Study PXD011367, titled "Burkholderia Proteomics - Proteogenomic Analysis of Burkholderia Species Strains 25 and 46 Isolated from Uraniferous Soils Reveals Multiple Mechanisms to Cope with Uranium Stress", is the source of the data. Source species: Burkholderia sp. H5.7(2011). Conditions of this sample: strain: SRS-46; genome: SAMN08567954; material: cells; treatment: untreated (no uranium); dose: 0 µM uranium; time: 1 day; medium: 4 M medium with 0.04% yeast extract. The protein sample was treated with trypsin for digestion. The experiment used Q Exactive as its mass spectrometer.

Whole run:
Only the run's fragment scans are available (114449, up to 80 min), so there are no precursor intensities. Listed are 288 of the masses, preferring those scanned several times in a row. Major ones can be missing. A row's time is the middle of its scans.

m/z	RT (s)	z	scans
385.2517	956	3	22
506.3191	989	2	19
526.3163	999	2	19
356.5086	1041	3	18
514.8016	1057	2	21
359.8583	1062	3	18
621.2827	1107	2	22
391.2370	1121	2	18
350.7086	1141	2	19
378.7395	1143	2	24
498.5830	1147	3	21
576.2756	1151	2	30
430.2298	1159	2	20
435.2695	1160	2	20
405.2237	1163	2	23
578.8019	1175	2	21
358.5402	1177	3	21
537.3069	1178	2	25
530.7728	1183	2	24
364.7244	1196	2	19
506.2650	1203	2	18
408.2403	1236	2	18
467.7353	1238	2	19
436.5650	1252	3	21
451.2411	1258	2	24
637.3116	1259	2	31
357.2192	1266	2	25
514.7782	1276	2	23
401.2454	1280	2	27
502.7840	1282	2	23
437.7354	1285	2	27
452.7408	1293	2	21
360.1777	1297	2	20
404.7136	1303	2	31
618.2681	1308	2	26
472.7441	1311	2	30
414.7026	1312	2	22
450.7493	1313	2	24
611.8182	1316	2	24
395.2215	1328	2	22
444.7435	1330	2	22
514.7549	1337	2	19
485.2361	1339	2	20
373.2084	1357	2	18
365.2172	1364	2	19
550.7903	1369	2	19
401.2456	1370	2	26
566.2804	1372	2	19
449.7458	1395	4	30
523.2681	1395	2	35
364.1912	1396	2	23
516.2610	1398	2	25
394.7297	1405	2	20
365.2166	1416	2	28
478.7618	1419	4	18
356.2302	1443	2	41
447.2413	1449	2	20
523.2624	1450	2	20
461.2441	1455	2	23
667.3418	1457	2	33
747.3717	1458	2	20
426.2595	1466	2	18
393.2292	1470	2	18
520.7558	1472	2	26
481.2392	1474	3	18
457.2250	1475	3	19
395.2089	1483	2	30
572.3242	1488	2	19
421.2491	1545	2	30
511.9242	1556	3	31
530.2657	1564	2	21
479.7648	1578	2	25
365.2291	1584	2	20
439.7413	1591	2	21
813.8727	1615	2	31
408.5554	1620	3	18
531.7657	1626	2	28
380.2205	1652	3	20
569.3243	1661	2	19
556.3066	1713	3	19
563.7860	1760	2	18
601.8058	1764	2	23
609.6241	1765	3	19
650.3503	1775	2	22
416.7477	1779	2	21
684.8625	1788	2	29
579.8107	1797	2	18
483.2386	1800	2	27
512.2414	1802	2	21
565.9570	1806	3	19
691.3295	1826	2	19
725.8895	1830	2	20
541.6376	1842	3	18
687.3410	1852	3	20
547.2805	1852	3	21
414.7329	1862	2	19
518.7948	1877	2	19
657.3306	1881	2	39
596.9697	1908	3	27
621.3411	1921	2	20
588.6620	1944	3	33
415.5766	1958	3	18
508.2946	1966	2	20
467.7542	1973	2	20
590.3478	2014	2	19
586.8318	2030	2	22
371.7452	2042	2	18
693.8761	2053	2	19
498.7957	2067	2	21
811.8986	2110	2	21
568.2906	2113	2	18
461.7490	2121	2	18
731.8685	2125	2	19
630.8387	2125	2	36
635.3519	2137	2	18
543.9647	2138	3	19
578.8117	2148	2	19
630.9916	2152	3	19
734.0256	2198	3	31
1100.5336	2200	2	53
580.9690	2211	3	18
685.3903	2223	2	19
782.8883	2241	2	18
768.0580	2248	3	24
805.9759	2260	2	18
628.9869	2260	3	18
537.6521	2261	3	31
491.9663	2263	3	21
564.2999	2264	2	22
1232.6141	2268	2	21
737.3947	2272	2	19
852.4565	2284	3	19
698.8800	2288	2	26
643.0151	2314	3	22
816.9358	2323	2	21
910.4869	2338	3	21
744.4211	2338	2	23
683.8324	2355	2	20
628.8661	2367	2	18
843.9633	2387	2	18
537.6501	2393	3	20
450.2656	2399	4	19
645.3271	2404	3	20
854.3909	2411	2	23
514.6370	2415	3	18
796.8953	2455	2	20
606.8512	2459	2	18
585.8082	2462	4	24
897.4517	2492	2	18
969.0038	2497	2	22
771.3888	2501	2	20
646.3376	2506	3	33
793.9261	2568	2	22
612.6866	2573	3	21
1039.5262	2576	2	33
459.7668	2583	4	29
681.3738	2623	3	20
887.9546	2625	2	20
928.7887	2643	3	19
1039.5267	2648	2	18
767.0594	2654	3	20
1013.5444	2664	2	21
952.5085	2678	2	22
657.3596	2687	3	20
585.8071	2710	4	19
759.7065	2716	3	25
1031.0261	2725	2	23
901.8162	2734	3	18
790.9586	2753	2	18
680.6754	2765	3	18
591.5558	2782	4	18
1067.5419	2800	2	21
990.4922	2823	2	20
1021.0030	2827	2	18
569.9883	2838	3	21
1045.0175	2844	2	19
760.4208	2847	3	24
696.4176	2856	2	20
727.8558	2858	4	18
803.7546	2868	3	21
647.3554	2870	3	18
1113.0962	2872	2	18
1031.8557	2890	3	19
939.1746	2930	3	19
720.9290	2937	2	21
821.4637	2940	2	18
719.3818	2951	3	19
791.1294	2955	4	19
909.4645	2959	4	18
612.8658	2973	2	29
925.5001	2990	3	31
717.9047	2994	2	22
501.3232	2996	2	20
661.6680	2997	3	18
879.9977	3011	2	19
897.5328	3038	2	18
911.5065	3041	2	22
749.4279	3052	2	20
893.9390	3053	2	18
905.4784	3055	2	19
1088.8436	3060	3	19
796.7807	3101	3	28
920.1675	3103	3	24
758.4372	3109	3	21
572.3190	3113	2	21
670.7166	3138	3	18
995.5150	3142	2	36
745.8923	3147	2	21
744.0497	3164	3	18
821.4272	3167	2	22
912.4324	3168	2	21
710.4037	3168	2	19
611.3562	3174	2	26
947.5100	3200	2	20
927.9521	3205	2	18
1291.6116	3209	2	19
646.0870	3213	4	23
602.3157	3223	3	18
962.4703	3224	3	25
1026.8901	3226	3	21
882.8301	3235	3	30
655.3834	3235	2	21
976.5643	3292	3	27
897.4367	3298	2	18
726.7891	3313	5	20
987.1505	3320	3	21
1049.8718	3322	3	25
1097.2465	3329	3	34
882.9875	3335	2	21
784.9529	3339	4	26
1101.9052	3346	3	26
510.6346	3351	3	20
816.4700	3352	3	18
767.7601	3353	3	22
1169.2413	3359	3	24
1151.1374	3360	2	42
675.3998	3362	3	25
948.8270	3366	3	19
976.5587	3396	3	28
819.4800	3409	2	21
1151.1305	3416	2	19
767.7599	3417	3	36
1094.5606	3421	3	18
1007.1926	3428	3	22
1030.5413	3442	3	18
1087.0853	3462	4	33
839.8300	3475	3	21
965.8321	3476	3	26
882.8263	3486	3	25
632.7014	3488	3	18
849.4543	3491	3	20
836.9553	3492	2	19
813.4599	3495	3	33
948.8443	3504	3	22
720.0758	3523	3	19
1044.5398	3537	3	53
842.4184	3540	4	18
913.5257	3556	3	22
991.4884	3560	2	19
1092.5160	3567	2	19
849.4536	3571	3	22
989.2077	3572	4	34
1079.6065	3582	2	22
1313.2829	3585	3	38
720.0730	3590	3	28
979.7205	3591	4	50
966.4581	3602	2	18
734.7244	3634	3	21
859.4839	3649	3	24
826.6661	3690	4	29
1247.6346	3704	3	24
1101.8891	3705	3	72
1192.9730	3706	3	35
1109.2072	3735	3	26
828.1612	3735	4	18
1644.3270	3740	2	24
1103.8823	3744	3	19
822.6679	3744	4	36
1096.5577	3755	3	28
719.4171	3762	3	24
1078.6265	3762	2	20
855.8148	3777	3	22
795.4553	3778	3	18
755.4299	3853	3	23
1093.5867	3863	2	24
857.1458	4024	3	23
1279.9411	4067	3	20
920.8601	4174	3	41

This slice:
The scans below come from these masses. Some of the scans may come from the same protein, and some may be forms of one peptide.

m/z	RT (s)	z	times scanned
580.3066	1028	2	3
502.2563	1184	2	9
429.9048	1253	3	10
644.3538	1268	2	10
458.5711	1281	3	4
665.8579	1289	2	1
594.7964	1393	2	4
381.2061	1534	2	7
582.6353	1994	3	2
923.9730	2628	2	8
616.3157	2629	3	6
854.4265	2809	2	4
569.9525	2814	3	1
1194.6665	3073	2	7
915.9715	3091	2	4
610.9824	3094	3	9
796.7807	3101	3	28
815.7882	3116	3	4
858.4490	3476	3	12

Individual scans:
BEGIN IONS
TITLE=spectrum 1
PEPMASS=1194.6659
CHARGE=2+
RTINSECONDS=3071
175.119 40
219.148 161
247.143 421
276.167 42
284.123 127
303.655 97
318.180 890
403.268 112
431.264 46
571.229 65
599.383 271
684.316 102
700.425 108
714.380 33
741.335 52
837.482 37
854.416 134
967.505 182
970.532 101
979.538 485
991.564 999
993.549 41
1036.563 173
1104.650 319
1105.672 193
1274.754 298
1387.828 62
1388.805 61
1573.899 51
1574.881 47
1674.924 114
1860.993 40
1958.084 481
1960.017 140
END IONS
Ions assigned: {"175.119": "y1", "276.167": "y2", "599.383": "y5", "700.425": "y6", "837.482": "y7", "991.564": "y9", "1104.650": "y10", "1274.754": "y12", "1387.828": "y13", "1573.899": "y15", "1674.924": "y16", "1860.993": "y18", "1958.084": "y19", "979.538": "y19++", "247.143": "b2", "318.180": "b3", "431.264": "b4", "714.380": "b7", "970.532": "y19-H2O++", "219.148": "a2", "403.268": "a4", "284.123": "internal PGE"}
Peptide matches: {"FVALPGETGELGILPGHTPLITR": 0.99}
From: ATP synthase epsilon chain (atpC, A0A081V8Q5, Burkholderia cepacia)

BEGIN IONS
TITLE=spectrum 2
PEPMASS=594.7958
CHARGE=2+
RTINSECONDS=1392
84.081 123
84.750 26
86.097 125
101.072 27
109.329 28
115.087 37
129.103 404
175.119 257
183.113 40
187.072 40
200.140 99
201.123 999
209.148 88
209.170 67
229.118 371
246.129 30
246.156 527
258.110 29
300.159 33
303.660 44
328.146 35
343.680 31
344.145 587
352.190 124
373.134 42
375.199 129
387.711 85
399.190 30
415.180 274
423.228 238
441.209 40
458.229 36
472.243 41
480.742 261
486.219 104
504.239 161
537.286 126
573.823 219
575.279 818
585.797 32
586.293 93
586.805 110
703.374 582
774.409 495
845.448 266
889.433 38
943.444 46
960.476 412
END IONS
Ions assigned: {"175.119": "y1", "246.156": "y2", "375.199": "y3", "504.239": "y4", "575.279": "y5", "703.374": "y6", "352.190": "y6++", "774.409": "y7", "387.711": "y7++", "845.448": "y8", "423.228": "y8++", "960.476": "y9", "480.742": "y9++", "537.286": "y10++", "229.118": "b2", "344.145": "b3", "415.180": "b4", "486.219": "b5", "943.444": "b9", "343.680": "y6-NH3++", "399.190": "b8-NH3++", "201.123": "a2", "585.797": "prec-H2O++", "187.072": "internal DA", "200.140": "internal AK", "258.110": "internal DAA", "84.081": "immonium K-NH3", "86.097": "immonium L/I"}
Peptide matches: {"DLDAAKAEEAR": 0.99}
From: ATP synthase epsilon chain (atpC, A0A081V8Q5, Burkholderia cepacia)

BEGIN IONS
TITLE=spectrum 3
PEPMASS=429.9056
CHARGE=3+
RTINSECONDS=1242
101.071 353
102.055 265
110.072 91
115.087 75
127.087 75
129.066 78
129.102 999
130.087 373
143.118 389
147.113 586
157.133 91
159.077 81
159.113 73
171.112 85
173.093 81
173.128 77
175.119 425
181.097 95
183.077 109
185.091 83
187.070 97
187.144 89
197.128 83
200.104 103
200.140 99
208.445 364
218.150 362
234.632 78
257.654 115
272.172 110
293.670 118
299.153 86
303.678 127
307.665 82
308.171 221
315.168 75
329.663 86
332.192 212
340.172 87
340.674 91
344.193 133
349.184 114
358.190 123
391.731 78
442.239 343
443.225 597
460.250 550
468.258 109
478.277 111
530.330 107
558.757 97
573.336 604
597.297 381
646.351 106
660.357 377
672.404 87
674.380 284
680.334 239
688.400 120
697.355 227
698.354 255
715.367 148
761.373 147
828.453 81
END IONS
Ions assigned: {"147.113": "y1", "218.150": "y2", "332.192": "y3", "460.250": "y4", "573.336": "y5", "674.380": "y6", "307.665": "b5++", "715.367": "b6", "358.190": "b6++", "828.453": "b7", "129.102": "y1-H2O", "130.087": "y1-NH3", "200.140": "y2-H2O", "315.168": "y3-NH3", "442.239": "y4-H2O", "443.225": "y4-NH3", "468.258": "b4-NH3", "234.632": "b4-NH3++", "597.297": "b5-NH3", "299.153": "b5-NH3++", "697.355": "b6-H2O", "698.354": "b6-NH3", "349.184": "b6-H2O++", "101.071": "immonium Q", "102.055": "immonium E"}
Peptide matches: {"KRAEETLQNAK": 0.99}
From: ATP synthase epsilon chain (atpC, A0A081V8Q5, Burkholderia cepacia)

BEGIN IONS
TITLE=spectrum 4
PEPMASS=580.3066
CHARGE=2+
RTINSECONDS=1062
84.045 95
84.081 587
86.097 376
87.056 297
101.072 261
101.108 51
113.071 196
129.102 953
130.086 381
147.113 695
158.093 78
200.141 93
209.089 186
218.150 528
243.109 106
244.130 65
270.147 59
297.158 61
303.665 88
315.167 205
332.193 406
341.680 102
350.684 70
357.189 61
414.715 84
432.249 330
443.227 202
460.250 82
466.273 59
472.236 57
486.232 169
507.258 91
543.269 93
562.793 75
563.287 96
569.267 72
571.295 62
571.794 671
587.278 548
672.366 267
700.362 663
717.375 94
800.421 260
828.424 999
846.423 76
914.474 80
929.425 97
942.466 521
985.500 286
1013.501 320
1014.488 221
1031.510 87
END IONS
Compared with scan 3, the neutral mass is about 128.10 Da lighter. Shared peaks include scan 3's y1, y2, y3 and y4. Shifted by that mass: that scan's b6 to 587.278 (b5 here), b7 to 700.362 (b6 here).
Ions assigned: {"147.113": "y1", "218.150": "y2", "332.193": "y3", "460.250": "y4", "357.189": "b3", "486.232": "b4", "587.278": "b5", "700.362": "b6", "350.684": "b6++", "828.424": "b7", "414.715": "b7++", "942.466": "b8", "1013.501": "b9", "507.258": "b9++", "129.102": "y1-H2O", "130.086": "y1-NH3", "200.141": "y2-H2O", "315.167": "y3-NH3", "443.227": "y4-NH3", "985.500": "y9-H2O", "569.267": "b5-H2O", "341.680": "b6-H2O++", "672.366": "a6", "914.474": "a8", "571.794": "prec-NH3++", "243.109": "internal QN", "84.045": "immonium E-H2O", "84.081": "immonium K-NH3", "86.097": "immonium L/I", "87.056": "immonium N", "101.072": "immonium Q", "101.108": "immonium K"}
Peptide matches: {"RAEETLQNAK": 0.99}
From: ATP synthase epsilon chain (atpC, A0A081V8Q5, Burkholderia cepacia)

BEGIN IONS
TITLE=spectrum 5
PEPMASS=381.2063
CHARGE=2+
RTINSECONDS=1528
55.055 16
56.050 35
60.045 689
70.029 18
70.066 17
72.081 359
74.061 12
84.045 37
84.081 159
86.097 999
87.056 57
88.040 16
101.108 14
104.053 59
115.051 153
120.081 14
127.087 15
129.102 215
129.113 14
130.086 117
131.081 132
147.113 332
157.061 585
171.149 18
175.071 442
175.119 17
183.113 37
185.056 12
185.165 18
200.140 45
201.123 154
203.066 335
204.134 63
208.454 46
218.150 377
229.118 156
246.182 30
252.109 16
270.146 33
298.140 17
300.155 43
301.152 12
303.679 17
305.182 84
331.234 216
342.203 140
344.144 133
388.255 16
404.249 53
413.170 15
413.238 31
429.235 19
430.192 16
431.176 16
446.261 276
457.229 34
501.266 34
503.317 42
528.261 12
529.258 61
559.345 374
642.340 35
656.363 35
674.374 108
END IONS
Ions assigned: {"147.113": "y1", "218.150": "y2", "331.234": "y3", "446.261": "y4", "559.345": "y5", "674.374": "y6", "203.066": "b2", "431.176": "b4", "129.102": "y1-H2O", "130.086": "y1-NH3", "200.140": "y2-H2O", "201.123": "y2-NH3", "429.235": "y4-NH3", "656.363": "y6-H2O", "185.056": "b2-H2O", "298.140": "b3-H2O", "413.170": "b4-H2O", "60.045": "a1", "175.071": "a2", "229.118": "internal DL", "300.155": "internal DLA", "342.203": "internal LDL", "344.144": "internal DLD", "413.238": "internal LDLA", "457.229": "internal DLDL", "84.081": "immonium K-NH3", "86.097": "immonium L/I", "88.040": "immonium D", "101.108": "immonium K"}
Peptide matches: {"SDLDLAK": 0.70, "SDIDLAK": 0.30}
The sequence fits with Ile and with Leu.
From: ATP synthase epsilon chain (atpC, A0A081V8Q5, Burkholderia cepacia)

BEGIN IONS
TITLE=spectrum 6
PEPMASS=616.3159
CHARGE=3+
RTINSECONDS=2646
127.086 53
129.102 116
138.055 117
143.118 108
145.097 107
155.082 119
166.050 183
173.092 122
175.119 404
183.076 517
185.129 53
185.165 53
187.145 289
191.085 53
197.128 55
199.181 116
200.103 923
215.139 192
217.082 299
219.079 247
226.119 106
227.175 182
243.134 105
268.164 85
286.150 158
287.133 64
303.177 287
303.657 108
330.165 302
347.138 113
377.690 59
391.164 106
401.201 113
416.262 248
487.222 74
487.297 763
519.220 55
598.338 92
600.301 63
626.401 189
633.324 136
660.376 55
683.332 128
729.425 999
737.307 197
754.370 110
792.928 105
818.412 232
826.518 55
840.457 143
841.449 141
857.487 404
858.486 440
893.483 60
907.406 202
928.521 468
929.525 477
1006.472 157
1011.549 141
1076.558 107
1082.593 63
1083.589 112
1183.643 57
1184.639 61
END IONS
Ions assigned: {"175.119": "y1", "303.177": "y2", "416.262": "y3", "487.297": "y4", "729.425": "y6", "857.487": "y7", "928.521": "y8", "200.103": "b2", "287.133": "b3", "600.301": "b6", "286.150": "y2-NH3", "598.338": "y5-H2O", "840.457": "y7-NH3", "1082.593": "y10-CH4SO", "1183.643": "y11-CH4SO", "183.076": "b2-NH3", "683.332": "b7-H2O", "754.370": "b8-H2O", "145.097": "internal AT-CO", "155.082": "internal AT-H2O", "173.092": "internal AT", "185.129": "internal LA", "191.085": "internal AM[Oxidation]-CO", "215.139": "internal EL-CO", "217.082": "internal SE", "219.079": "internal AM[Oxidation]", "243.134": "internal EL", "330.165": "internal SEL", "347.138": "internal M[Oxidation]AQ", "391.164": "internal ATAM[Oxidation]", "401.201": "internal SELA", "858.486": "y7 isotope", "929.525": "y8 isotope", "1184.639": "y11-CH4SO isotope"}
Peptide matches: {"AQSELATAM[Oxidation]AQLEAIQR": 0.99}
From: ATP synthase epsilon chain (atpC, A0A081V8Q5, Burkholderia cepacia)

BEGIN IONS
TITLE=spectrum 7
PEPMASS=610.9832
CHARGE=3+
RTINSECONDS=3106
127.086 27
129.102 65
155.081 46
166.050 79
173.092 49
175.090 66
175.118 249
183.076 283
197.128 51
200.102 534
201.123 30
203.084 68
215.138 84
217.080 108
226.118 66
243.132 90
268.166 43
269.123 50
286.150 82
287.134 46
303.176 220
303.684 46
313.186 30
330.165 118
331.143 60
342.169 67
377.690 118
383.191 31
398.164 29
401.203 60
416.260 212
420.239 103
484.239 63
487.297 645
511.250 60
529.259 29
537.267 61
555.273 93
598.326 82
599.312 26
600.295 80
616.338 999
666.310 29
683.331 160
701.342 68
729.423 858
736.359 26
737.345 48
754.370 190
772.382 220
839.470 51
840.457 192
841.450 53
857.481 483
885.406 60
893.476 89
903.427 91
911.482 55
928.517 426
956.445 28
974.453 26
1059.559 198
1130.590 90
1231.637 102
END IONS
Against scan 6, this peptide measures about 16.00 Da lighter. Shared peaks include scan 6's b6, y1, y2, y3, y4, y6, y7 and y8.
Ions assigned: {"175.118": "y1", "303.176": "y2", "416.260": "y3", "487.297": "y4", "616.338": "y5", "729.423": "y6", "857.481": "y7", "928.517": "y8", "1059.559": "y9", "1130.590": "y10", "1231.637": "y11", "200.102": "b2", "287.134": "b3", "529.259": "b5", "600.295": "b6", "701.342": "b7", "772.382": "b8", "903.427": "b9", "974.453": "b10", "286.150": "y2-NH3", "598.326": "y5-H2O", "599.312": "y5-NH3", "839.470": "y7-H2O", "840.457": "y7-NH3", "420.239": "y7-H2O++", "911.482": "y8-NH3", "183.076": "b2-NH3", "269.123": "b3-H2O", "398.164": "b4-H2O", "511.250": "b5-H2O", "683.331": "b7-H2O", "754.370": "b8-H2O", "885.406": "b9-H2O", "956.445": "b10-H2O", "155.081": "internal AT-H2O", "173.092": "internal AT", "175.090": "internal AM-CO", "203.084": "internal AM", "215.138": "internal EL-CO", "217.080": "internal SE", "243.132": "internal EL", "313.186": "internal AQL", "330.165": "internal SEL", "331.143": "internal MAQ", "401.203": "internal SELA"}
Peptide matches: {"AQSELATAMAQLEAIQR": 0.99}
From: ATP synthase epsilon chain (atpC, A0A081V8Q5, Burkholderia cepacia)

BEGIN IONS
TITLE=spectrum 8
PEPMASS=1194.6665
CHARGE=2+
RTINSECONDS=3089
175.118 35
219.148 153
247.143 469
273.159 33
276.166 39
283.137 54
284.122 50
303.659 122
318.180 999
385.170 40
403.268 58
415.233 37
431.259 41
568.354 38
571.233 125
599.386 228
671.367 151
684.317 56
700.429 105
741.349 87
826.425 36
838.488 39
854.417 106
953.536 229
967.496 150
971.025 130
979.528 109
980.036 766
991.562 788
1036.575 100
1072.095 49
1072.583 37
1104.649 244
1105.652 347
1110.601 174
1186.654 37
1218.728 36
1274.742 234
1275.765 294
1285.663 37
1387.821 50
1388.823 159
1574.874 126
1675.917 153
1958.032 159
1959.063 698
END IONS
The same precursor as scan 1 and at about the same time. Shared peaks include that scan's y2, y5, y6, y9, y10, y12, y13 and y19++.
Ions assigned: {"175.118": "y1", "276.166": "y2", "599.386": "y5", "700.429": "y6", "991.562": "y9", "1104.649": "y10", "1274.742": "y12", "1387.821": "y13", "1958.032": "y19", "979.528": "y19++", "247.143": "b2", "318.180": "b3", "431.259": "b4", "971.025": "y19-NH3++", "219.148": "a2", "403.268": "a4", "284.122": "internal PGE", "385.170": "internal PGET", "571.233": "internal PGETGE"}
Peptide matches: {"FVALPGETGELGILPGHTPLITR": 0.99}
From: ATP synthase epsilon chain (atpC, A0A081V8Q5, Burkholderia cepacia)

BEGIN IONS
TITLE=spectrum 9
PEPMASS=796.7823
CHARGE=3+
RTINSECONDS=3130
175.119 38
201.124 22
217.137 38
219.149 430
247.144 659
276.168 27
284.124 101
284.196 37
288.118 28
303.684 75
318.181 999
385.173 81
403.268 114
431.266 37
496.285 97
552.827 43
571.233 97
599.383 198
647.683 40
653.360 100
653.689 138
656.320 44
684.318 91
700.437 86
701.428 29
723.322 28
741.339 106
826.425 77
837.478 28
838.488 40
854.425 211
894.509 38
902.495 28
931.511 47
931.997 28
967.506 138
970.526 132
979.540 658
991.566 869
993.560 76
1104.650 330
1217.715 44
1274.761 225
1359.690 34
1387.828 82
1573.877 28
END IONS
Same neutral mass as scan 8, in a different charge state. The peaks in common include that scan's y2, y5, y6, y9, y10, y12, y13 and y19++.
Ions assigned: {"175.119": "y1", "276.168": "y2", "599.383": "y5", "700.437": "y6", "837.478": "y7", "894.509": "y8", "991.566": "y9", "496.285": "y9++", "1104.650": "y10", "552.827": "y10++", "1217.715": "y11", "1274.761": "y12", "1387.828": "y13", "1573.877": "y15", "902.495": "y17++", "979.540": "y19++", "247.144": "b2", "318.181": "b3", "431.266": "b4", "970.526": "y19-H2O++", "854.425": "b9-H2O", "219.149": "a2", "403.268": "a4", "284.124": "internal PGE", "284.196": "internal VAL", "288.118": "internal GET", "385.173": "internal PGET", "571.233": "internal PGETGE"}
Peptide matches: {"FVALPGETGELGILPGHTPLITR": 0.99}
From: ATP synthase epsilon chain (atpC, A0A081V8Q5, Burkholderia cepacia)

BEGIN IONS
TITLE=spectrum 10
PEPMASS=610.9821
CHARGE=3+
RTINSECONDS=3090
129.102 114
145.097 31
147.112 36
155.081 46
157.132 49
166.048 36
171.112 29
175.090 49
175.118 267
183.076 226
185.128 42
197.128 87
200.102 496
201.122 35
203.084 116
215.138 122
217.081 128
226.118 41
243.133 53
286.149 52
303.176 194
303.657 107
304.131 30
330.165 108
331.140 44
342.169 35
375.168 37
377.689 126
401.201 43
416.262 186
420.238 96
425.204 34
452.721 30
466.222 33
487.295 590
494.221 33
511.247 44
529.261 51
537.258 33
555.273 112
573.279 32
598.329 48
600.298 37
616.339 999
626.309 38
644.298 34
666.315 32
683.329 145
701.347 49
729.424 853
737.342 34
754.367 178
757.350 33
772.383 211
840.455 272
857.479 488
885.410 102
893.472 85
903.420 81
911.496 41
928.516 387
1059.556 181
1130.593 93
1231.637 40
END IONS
The same precursor as scan 7 and at about the same time. Recurring here: that scan's y4, y5, y6, y7, y8, y9, y10 and y11.
Ions assigned: {"175.118": "y1", "303.176": "y2", "416.262": "y3", "487.295": "y4", "616.339": "y5", "729.424": "y6", "857.479": "y7", "928.516": "y8", "1059.556": "y9", "1130.593": "y10", "1231.637": "y11", "200.102": "b2", "529.261": "b5", "600.298": "b6", "701.347": "b7", "772.383": "b8", "903.420": "b9", "286.149": "y2-NH3", "598.329": "y5-H2O", "840.455": "y7-NH3", "420.238": "y7-H2O++", "911.496": "y8-NH3", "183.076": "b2-NH3", "511.247": "b5-H2O", "683.329": "b7-H2O", "754.367": "b8-H2O", "885.410": "b9-H2O", "157.132": "internal LA-CO", "175.090": "internal AM-CO", "185.128": "internal LA", "203.084": "internal AM", "215.138": "internal EL-CO", "217.081": "internal SE", "243.133": "internal EL", "304.131": "internal TAM", "330.165": "internal SEL", "331.140": "internal MAQ", "375.168": "internal ATAM", "401.201": "internal SELA"}
Peptide matches: {"AQSELATAMAQLEAIQR": 0.99}
From: ATP synthase epsilon chain (atpC, A0A081V8Q5, Burkholderia cepacia)

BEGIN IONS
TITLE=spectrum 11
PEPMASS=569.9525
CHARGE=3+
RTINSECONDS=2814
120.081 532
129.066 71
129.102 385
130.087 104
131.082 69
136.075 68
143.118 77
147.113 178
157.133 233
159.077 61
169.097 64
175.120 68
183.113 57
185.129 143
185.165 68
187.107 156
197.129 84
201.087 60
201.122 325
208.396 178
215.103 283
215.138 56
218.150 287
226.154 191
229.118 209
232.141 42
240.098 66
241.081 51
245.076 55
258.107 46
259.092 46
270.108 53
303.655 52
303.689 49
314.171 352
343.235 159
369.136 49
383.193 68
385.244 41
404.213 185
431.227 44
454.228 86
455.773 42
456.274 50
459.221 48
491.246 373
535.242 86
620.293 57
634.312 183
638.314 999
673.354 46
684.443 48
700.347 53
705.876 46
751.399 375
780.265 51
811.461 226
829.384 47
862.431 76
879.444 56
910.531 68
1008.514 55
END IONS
Ions assigned: {"147.113": "y1", "218.150": "y2", "404.213": "y4", "491.246": "y5", "638.314": "y6", "751.399": "y7", "215.103": "b2", "314.171": "b3", "700.347": "b7", "829.384": "b8", "129.102": "y1-H2O", "130.087": "y1-NH3", "201.122": "y2-NH3", "862.431": "y8-NH3", "431.227": "y8-H2O++", "187.107": "a2", "131.082": "internal SA-CO", "159.077": "internal SA", "201.087": "internal AE", "240.098": "internal EQ-H2O", "241.081": "internal EE-H2O", "258.107": "internal EQ", "259.092": "internal EE", "120.081": "immonium F"}
Peptide matches: {"VDVVSAEEQIFSGEAK": 0.99}
From: ATP synthase epsilon chain (atpC, A0A081V8Q5, Burkholderia cepacia)

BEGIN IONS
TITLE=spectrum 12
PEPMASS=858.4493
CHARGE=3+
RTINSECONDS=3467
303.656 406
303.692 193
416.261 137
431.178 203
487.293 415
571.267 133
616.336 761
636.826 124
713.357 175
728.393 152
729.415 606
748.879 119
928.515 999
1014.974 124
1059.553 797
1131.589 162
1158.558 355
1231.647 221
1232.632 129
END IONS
Against scan 7, the neutral mass is about 742.40 Da heavier. Shared peaks include that scan's y3, y4, y5, y6, y8, y9 and y11.
Ions assigned: {"416.261": "y3", "487.293": "y4", "616.336": "y5", "729.415": "y6", "928.515": "y8", "1059.553": "y9", "1231.647": "y11", "431.178": "b4", "1158.558": "b11", "571.267": "b11-NH3++", "713.357": "b14-H2O++", "748.879": "b15-H2O++"}
Peptide matches: {"SDLDLAKAQSELATAMAQLEAIQR": 0.65, "SDIDLAKAQSELATAMAQLEAIQR": 0.25}
The sequence fits with Ile and with Leu.
From: ATP synthase epsilon chain (atpC, A0A081V8Q5, Burkholderia cepacia)

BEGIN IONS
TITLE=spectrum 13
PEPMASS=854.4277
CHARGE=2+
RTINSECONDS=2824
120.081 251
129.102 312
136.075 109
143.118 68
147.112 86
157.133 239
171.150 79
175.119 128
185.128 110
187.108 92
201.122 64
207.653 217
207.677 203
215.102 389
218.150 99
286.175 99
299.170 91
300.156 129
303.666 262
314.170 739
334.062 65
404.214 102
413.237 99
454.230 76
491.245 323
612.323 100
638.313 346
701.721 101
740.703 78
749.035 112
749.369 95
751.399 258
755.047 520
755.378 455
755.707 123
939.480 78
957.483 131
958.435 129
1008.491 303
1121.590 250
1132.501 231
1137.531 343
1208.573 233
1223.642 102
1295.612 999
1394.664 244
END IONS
Same neutral mass as scan 11, in a different charge state and at about the same time. Shared peaks include that scan's b2, b3, y1, y2, y4, y5, y6 and y7.
Ions assigned: {"147.112": "y1", "218.150": "y2", "404.214": "y4", "491.245": "y5", "638.313": "y6", "751.399": "y7", "1008.491": "y9", "1137.531": "y10", "1208.573": "y11", "1295.612": "y12", "1394.664": "y13", "215.102": "b2", "314.170": "b3", "413.237": "b4", "129.102": "y1-H2O", "201.122": "y2-NH3", "187.108": "a2", "286.175": "a3", "120.081": "immonium F"}
Peptide matches: {"VDVVSAEEQIFSGEAK": 0.99}
From: ATP synthase epsilon chain (atpC, A0A081V8Q5, Burkholderia cepacia)

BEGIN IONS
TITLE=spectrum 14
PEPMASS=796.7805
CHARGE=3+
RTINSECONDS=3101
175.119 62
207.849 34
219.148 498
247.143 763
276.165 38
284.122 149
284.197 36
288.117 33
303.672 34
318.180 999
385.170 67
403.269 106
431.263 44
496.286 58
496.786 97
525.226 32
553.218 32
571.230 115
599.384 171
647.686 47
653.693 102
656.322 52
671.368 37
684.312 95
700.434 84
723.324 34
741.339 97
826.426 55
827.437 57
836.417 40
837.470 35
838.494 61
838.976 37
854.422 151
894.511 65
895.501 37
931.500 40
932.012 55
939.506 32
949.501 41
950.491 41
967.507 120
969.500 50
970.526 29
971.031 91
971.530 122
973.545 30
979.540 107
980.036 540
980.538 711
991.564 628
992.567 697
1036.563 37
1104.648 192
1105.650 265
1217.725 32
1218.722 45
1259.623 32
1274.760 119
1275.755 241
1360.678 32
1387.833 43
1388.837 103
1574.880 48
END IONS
Same neutral mass as scan 8, in a different charge state and at about the same time. The peaks in common include scan 8's y2, y5, y6, y9, y10, y12, y13 and y19++.
Ions assigned: {"175.119": "y1", "276.165": "y2", "599.384": "y5", "700.434": "y6", "894.511": "y8", "991.564": "y9", "496.286": "y9++", "1104.648": "y10", "1217.725": "y11", "1274.760": "y12", "1387.833": "y13", "979.540": "y19++", "247.143": "b2", "318.180": "b3", "431.263": "b4", "973.545": "y9-H2O", "970.526": "y19-H2O++", "219.148": "a2", "403.269": "a4", "284.122": "internal PGE", "284.197": "internal VAL", "288.117": "internal GET", "385.170": "internal PGET", "571.230": "internal PGETGE", "992.567": "y9 isotope", "1218.722": "y11 isotope"}
Peptide matches: {"FVALPGETGELGILPGHTPLITR": 0.99}
From: ATP synthase epsilon chain (atpC, A0A081V8Q5, Burkholderia cepacia)

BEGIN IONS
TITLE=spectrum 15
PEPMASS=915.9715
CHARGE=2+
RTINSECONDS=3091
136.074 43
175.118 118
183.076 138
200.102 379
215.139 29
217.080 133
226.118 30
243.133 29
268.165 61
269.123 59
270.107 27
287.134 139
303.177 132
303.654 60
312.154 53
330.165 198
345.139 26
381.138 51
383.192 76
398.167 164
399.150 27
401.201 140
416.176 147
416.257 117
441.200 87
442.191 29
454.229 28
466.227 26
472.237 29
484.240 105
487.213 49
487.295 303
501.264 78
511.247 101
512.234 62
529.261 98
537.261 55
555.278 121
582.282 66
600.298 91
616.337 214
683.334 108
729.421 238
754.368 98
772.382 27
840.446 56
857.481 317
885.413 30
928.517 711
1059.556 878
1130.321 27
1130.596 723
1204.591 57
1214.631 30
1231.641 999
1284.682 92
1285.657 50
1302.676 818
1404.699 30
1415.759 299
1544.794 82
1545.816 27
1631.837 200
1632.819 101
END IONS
The same neutral mass as scan 7, at another charge and at about the same time. The peaks in common include scan 7's y4, y5, y6, y7, y8, y9, y10 and y11.
Ions assigned: {"175.118": "y1", "303.177": "y2", "416.257": "y3", "487.295": "y4", "616.337": "y5", "729.421": "y6", "857.481": "y7", "928.517": "y8", "1059.556": "y9", "1130.596": "y10", "1231.641": "y11", "1302.676": "y12", "1415.759": "y13", "1544.794": "y14", "1631.837": "y15", "200.102": "b2", "287.134": "b3", "416.176": "b4", "529.261": "b5", "600.298": "b6", "772.382": "b8", "840.446": "y7-NH3", "1285.657": "y12-NH3", "183.076": "b2-NH3", "269.123": "b3-H2O", "270.107": "b3-NH3", "398.167": "b4-H2O", "399.150": "b4-NH3", "511.247": "b5-H2O", "512.234": "b5-NH3", "582.282": "b6-H2O", "683.334": "b7-H2O", "754.368": "b8-H2O", "885.413": "b9-H2O", "501.264": "a5", "215.139": "internal EL-CO", "217.080": "internal SE", "243.133": "internal EL", "312.154": "internal SEL-H2O", "330.165": "internal SEL", "345.139": "internal QSE", "401.201": "internal SELA"}
Peptide matches: {"AQSELATAMAQLEAIQR": 0.99}
From: ATP synthase epsilon chain (atpC, A0A081V8Q5, Burkholderia cepacia)

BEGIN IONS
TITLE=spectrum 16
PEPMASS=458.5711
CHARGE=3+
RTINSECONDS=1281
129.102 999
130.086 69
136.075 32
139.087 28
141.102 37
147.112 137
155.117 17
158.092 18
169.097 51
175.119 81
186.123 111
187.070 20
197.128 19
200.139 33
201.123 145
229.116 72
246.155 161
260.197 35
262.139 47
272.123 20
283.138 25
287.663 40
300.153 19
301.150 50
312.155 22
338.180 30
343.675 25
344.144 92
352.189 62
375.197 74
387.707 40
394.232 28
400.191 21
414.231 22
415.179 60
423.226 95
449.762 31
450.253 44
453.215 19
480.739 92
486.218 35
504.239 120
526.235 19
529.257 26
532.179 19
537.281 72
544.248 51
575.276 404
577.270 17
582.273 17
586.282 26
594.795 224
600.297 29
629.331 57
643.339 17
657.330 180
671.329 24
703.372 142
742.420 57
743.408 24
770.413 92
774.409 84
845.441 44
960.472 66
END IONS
Against scan 2, this peptide measures about 185.11 Da heavier. Recurring here: that scan's y6++, y7, y7++, y8, y8++, y9, y9++ and y10++. Moved by the same mass: scan 2's b2 to 414.231 (b4 here), b3 to 529.257 (b5 here), b4 to 600.297 (b6 here), b5 to 671.329 (b7 here).
Ions assigned: {"175.119": "y1", "246.155": "y2", "375.197": "y3", "504.239": "y4", "575.276": "y5", "703.372": "y6", "352.189": "y6++", "774.409": "y7", "387.707": "y7++", "845.441": "y8", "423.226": "y8++", "960.472": "y9", "480.739": "y9++", "537.281": "y10++", "594.795": "y11++", "186.123": "b2", "301.150": "b3", "414.231": "b4", "529.257": "b5", "600.297": "b6", "671.329": "b7", "158.092": "y1-NH3", "343.675": "y6-NH3++", "586.282": "y11-NH3++", "169.097": "b2-NH3", "283.138": "b3-H2O", "643.339": "a7", "187.070": "internal DA", "200.139": "internal AK", "201.123": "internal DL-CO", "229.116": "internal DL", "300.153": "internal LDA", "344.144": "internal DLD", "415.179": "internal DLDA"}
Peptide matches: {"GKDLDAAKAEEAR": 0.99}
From: ATP synthase epsilon chain (atpC, A0A081V8Q5, Burkholderia cepacia)
Looks chimeric with: RQDGSLIK/2 at m/z 458.76, with y1 147.112, y2 260.197, b3 400.191, b5 544.248, b6 657.330, b7 770.413

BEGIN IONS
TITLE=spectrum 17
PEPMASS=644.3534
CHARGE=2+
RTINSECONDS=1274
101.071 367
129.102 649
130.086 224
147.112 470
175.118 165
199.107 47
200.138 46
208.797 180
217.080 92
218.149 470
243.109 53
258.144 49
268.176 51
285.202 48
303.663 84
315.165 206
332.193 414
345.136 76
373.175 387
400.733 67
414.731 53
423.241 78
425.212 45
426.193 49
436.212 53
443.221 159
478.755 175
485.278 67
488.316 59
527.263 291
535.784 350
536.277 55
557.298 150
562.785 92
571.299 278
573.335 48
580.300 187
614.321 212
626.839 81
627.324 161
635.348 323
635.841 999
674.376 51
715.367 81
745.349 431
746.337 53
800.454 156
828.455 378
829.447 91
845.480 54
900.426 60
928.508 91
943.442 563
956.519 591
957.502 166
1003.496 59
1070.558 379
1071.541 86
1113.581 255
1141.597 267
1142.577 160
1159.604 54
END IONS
Same neutral mass as scan 3, in a different charge state. Shared peaks include scan 3's b6, b7, y1, y2, y3, y5 and y6.
Ions assigned: {"147.112": "y1", "218.149": "y2", "332.193": "y3", "573.335": "y5", "674.376": "y6", "1003.496": "y9", "1159.604": "y10", "580.300": "y10++", "285.202": "b2", "485.278": "b4", "614.321": "b5", "715.367": "b6", "828.455": "b7", "414.731": "b7++", "956.519": "b8", "478.755": "b8++", "1070.558": "b9", "535.784": "b9++", "1141.597": "b10", "571.299": "b10++", "129.102": "y1-H2O", "130.086": "y1-NH3", "200.138": "y2-H2O", "315.165": "y3-NH3", "443.221": "y4-NH3", "1142.577": "y10-NH3", "268.176": "b2-NH3", "527.263": "b9-NH3++", "562.785": "b10-NH3++", "800.454": "a7", "635.348": "prec-H2O++", "635.841": "prec-NH3++", "243.109": "internal QN", "101.071": "immonium Q"}
Peptide matches: {"KRAEETLQNAK": 0.99}
From: ATP synthase epsilon chain (atpC, A0A081V8Q5, Burkholderia cepacia)

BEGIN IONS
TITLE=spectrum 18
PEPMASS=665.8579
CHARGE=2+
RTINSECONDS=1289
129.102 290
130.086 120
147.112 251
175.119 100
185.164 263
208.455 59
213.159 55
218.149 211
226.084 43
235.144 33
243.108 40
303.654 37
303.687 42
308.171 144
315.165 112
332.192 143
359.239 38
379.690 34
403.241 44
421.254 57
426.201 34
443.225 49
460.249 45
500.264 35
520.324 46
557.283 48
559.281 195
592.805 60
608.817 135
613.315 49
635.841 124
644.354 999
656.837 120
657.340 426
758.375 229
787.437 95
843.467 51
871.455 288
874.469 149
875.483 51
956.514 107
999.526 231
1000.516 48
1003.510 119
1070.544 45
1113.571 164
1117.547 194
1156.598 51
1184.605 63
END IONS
Relative to scan 3, this peptide measures about 43.01 Da heavier. Recurring here: that scan's y1, y2, y3 and y4. Shifted by that mass, divided by the ion's charge: scan 3's b6 to 758.375, b6++ to 379.690, b7 to 871.455.
Ions assigned: {"147.112": "y1", "218.149": "y2", "332.192": "y3", "460.249": "y4", "1003.510": "y9", "657.340": "b5", "758.375": "b6", "379.690": "b6++", "871.455": "b7", "999.526": "b8", "500.264": "b8++", "1113.571": "b9", "557.283": "b9++", "1184.605": "b10", "592.805": "b10++", "129.102": "y1-H2O", "130.086": "y1-NH3", "315.165": "y3-NH3", "443.225": "y4-NH3", "843.467": "a7", "1156.598": "a10", "243.108": "internal QN"}
Peptide matches: {"K[Carbamyl]RAEETLQNAK": 0.85}
From: ATP synthase epsilon chain (atpC, A0A081V8Q5, Burkholderia cepacia)

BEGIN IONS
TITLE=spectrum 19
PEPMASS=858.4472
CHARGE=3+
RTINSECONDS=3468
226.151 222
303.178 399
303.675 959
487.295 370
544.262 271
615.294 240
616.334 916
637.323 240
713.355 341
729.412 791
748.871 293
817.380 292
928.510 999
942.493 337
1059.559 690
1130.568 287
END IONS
Relative to scan 15, the neutral mass is about 742.39 Da heavier. The peaks in common include that scan's y2, y4, y5, y6, y8 and y9. Moved by the same mass: scan 15's b2 to 942.493 (b9 here).
Ions assigned: {"303.178": "y2", "487.295": "y4", "616.334": "y5", "729.412": "y6", "928.510": "y8", "1059.559": "y9", "544.262": "b5", "615.294": "b6", "942.493": "b9", "713.355": "b14-H2O++", "748.871": "b15-H2O++"}
Peptide matches: {"SDLDLAKAQSELATAMAQLEAIQR": 0.65, "SDIDLAKAQSELATAMAQLEAIQR": 0.25}
The sequence fits with Ile and with Leu.
From: ATP synthase epsilon chain (atpC, A0A081V8Q5, Burkholderia cepacia)

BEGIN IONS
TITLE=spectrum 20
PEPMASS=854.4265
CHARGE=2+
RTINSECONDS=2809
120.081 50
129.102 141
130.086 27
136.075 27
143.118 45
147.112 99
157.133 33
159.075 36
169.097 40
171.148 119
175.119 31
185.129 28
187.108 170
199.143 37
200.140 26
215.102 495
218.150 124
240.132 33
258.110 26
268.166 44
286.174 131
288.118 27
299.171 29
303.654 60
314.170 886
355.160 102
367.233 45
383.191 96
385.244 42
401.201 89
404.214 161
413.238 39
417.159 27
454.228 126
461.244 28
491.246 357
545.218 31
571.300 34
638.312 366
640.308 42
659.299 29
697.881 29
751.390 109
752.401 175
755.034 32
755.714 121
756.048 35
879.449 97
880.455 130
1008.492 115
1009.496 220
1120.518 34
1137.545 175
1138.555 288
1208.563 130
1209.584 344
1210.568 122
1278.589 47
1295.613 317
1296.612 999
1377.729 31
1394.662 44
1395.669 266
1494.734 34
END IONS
The same precursor as scan 13 and at about the same time. Recurring here: scan 13's y5, y6, y7, y9, y10, y11, y12 and y13.
Ions assigned: {"147.112": "y1", "218.150": "y2", "404.214": "y4", "491.246": "y5", "638.312": "y6", "751.390": "y7", "879.449": "y8", "1008.492": "y9", "1137.545": "y10", "1208.563": "y11", "1295.613": "y12", "1394.662": "y13", "215.102": "b2", "314.170": "b3", "413.238": "b4", "571.300": "b6", "129.102": "y1-H2O", "130.086": "y1-NH3", "200.140": "y2-H2O", "1120.518": "y10-NH3", "1278.589": "y12-NH3", "187.108": "a2", "286.174": "a3", "385.244": "a4", "159.075": "internal SA", "171.148": "internal VV-CO", "199.143": "internal VV", "258.110": "internal EQ", "288.118": "internal SAE", "401.201": "internal DVVS", "417.159": "internal SAEE", "120.081": "immonium F"}
Peptide matches: {"VDVVSAEEQIFSGEAK": 0.99}
From: ATP synthase epsilon chain (atpC, A0A081V8Q5, Burkholderia cepacia)

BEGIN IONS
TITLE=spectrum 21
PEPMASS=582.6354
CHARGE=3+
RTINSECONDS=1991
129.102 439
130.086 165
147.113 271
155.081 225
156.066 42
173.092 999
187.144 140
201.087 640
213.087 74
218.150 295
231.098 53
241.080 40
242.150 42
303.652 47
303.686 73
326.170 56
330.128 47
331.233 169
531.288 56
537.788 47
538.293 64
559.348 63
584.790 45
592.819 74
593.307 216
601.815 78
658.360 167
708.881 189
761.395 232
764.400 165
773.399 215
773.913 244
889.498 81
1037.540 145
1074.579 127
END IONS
Ions assigned: {"147.113": "y1", "218.150": "y2", "331.233": "y3", "559.348": "y5", "761.395": "y7", "889.498": "y8", "1074.579": "y10", "537.788": "y10++", "601.815": "y11++", "658.360": "y12++", "708.881": "y13++", "773.399": "y14++", "201.087": "b2", "330.128": "b3", "129.102": "y1-H2O", "130.086": "y1-NH3", "592.819": "y11-H2O++", "593.307": "y11-NH3++", "764.400": "y14-H2O++", "173.092": "a2", "213.087": "internal ET-H2O", "231.098": "internal ET", "242.150": "internal LQ"}
Peptide matches: {"AEETLQNAKSDLDLAK": 0.70, "AEETLQNAKSDIDLAK": 0.30}
The sequence fits with Ile and with Leu.
From: ATP synthase epsilon chain (atpC, A0A081V8Q5, Burkholderia cepacia)

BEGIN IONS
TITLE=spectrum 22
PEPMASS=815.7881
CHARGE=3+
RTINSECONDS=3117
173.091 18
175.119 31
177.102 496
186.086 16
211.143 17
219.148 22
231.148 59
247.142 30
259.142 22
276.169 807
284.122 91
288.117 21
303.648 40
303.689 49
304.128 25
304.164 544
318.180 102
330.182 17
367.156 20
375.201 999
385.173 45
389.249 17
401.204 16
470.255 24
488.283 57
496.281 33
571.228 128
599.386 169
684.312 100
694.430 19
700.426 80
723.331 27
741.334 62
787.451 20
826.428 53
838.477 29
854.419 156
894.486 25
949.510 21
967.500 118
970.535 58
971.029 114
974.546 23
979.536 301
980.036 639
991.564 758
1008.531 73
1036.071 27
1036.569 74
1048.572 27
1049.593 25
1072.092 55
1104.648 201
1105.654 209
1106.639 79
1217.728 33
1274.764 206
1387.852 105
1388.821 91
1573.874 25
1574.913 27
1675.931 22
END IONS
Compared with scan 9, this peptide measures about 57.02 Da heavier. Recurring here: that scan's y6, y9, y9++, y10, y11, y12, y13 and y19++. Shifted by that mass: scan 9's b2 to 304.164, b3 to 375.201, b4 to 488.283.
Ions assigned: {"175.119": "y1", "276.169": "y2", "389.249": "y3", "599.386": "y5", "700.426": "y6", "991.564": "y9", "496.281": "y9++", "1104.648": "y10", "1217.728": "y11", "1274.764": "y12", "1387.852": "y13", "694.430": "y13++", "787.451": "y15++", "979.536": "y19++", "1036.071": "y20++", "304.164": "b2", "375.201": "b3", "488.283": "b4", "259.142": "y2-NH3", "974.546": "y9-NH3", "970.535": "y19-H2O++", "971.029": "y19-NH3++", "177.102": "a1", "211.143": "internal LP", "284.122": "internal PGE", "288.117": "internal GET", "385.173": "internal PGET", "401.204": "internal TGEL", "980.036": "y19++ isotope", "1105.654": "y10 isotope"}
Peptide matches: {"[Carbamidomethyl]-FVALPGETGELGILPGHTPLITR": 0.70}
From: ATP synthase epsilon chain (atpC, A0A081V8Q5, Burkholderia cepacia), if the peptide is right

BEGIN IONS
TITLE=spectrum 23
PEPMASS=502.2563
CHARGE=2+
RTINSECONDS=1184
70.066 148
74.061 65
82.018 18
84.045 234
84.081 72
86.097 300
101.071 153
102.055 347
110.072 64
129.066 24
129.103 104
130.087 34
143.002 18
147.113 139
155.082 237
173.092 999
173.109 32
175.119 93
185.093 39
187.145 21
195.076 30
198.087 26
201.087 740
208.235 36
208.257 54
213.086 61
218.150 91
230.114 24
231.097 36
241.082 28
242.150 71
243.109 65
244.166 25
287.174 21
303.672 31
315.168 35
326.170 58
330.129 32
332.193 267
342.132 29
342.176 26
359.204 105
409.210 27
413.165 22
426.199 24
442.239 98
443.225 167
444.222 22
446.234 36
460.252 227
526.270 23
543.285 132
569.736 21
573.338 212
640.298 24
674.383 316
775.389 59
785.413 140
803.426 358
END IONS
Against scan 4, this peptide measures about 156.10 Da lighter. Shared peaks include scan 4's y1, y2, y3 and y4. Moved by the same mass: that scan's b3 to 201.087 (b2 here), b4 to 330.129 (b3 here).
Ions assigned: {"147.113": "y1", "218.150": "y2", "332.193": "y3", "460.252": "y4", "573.338": "y5", "287.174": "y5++", "674.383": "y6", "803.426": "y7", "201.087": "b2", "330.129": "b3", "129.103": "y1-H2O", "130.087": "y1-NH3", "315.168": "y3-NH3", "442.239": "y4-H2O", "443.225": "y4-NH3", "785.413": "y7-H2O", "413.165": "b4-H2O", "173.092": "a2", "213.086": "internal ET-H2O", "231.097": "internal ET", "242.150": "internal LQ", "243.109": "internal QN", "74.061": "immonium T", "84.045": "immonium E-H2O", "84.081": "immonium K-NH3", "86.097": "immonium L/I", "101.071": "immonium Q", "102.055": "immonium E"}
Peptide matches: {"AEETLQNAK": 0.99}
From: ATP synthase epsilon chain (atpC, A0A081V8Q5, Burkholderia cepacia)

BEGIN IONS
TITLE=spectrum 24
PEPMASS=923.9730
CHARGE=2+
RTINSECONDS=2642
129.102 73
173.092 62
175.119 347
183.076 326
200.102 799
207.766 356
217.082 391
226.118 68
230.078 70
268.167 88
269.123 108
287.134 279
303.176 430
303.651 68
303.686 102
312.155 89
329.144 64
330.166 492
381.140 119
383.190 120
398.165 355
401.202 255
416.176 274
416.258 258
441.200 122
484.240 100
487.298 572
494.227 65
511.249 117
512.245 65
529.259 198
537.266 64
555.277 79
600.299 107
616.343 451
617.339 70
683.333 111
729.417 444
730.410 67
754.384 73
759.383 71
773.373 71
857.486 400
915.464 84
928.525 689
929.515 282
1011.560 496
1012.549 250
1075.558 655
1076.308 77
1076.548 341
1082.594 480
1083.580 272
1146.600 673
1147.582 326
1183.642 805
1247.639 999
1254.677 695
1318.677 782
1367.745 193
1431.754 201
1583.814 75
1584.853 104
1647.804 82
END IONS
Same neutral mass as scan 6, in a different charge state and at about the same time. Shared peaks include that scan's b6, y1, y2, y3, y4, y6, y7 and y8.
Ions assigned: {"175.119": "y1", "303.176": "y2", "416.258": "y3", "487.298": "y4", "616.343": "y5", "729.417": "y6", "857.486": "y7", "928.525": "y8", "1075.558": "y9", "1146.600": "y10", "1247.639": "y11", "1318.677": "y12", "1431.754": "y13", "200.102": "b2", "287.134": "b3", "416.176": "b4", "529.259": "b5", "600.299": "b6", "1011.560": "y9-CH4SO", "1082.594": "y10-CH4SO", "1183.642": "y11-CH4SO", "1254.677": "y12-CH4SO", "183.076": "b2-NH3", "269.123": "b3-H2O", "398.165": "b4-H2O", "511.249": "b5-H2O", "512.245": "b5-NH3", "683.333": "b7-H2O", "754.384": "b8-H2O", "915.464": "prec-NH3++", "173.092": "internal AT", "217.082": "internal SE", "312.155": "internal SEL-H2O", "330.166": "internal SEL", "401.202": "internal SELA"}
Peptide matches: {"AQSELATAM[Oxidation]AQLEAIQR": 0.99}
From: ATP synthase epsilon chain (atpC, A0A081V8Q5, Burkholderia cepacia)

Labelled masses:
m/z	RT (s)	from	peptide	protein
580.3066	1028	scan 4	RAEETLQNAK	atpC
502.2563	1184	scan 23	AEETLQNAK	atpC
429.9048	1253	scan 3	KRAEETLQNAK	atpC
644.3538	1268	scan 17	KRAEETLQNAK	atpC
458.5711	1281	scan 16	GKDLDAAKAEEAR	atpC
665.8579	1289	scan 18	K[Carbamyl]RAEETLQNAK	atpC
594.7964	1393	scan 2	DLDAAKAEEAR	atpC
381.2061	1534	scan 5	SDLDLAK (I or L uncertain)	atpC
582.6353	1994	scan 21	AEETLQNAKSDLDLAK (I or L uncertain)	atpC
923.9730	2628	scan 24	AQSELATAM[Oxidation]AQLEAIQR	atpC
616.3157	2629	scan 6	AQSELATAM[Oxidation]AQLEAIQR	atpC
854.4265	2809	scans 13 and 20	VDVVSAEEQIFSGEAK	atpC
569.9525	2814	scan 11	VDVVSAEEQIFSGEAK	atpC
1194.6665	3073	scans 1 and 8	FVALPGETGELGILPGHTPLITR	atpC
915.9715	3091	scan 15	AQSELATAMAQLEAIQR	atpC
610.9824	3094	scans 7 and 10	AQSELATAMAQLEAIQR	atpC
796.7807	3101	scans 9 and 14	FVALPGETGELGILPGHTPLITR	atpC
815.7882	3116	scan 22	[Carbamidomethyl]-FVALPGETGELGILPGHTPLITR (uncertain)	atpC, if the peptide is right
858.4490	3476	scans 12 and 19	SDLDLAKAQSELATAMAQLEAIQR (I or L uncertain)	atpC

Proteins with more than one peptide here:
- Scans 1, 2, 3, 4, 5, 6, 7, 8, 9, 10, 11, 12, 13, 14, 15, 16, 17, 18, 19, 20, 21, 23 and 24: 11 peptides of ATP synthase epsilon chain (atpC, A0A081V8Q5, Burkholderia cepacia). These scans cover residues 6-44 and 86-133 of its 141 residues. Scan 22 may belong here too.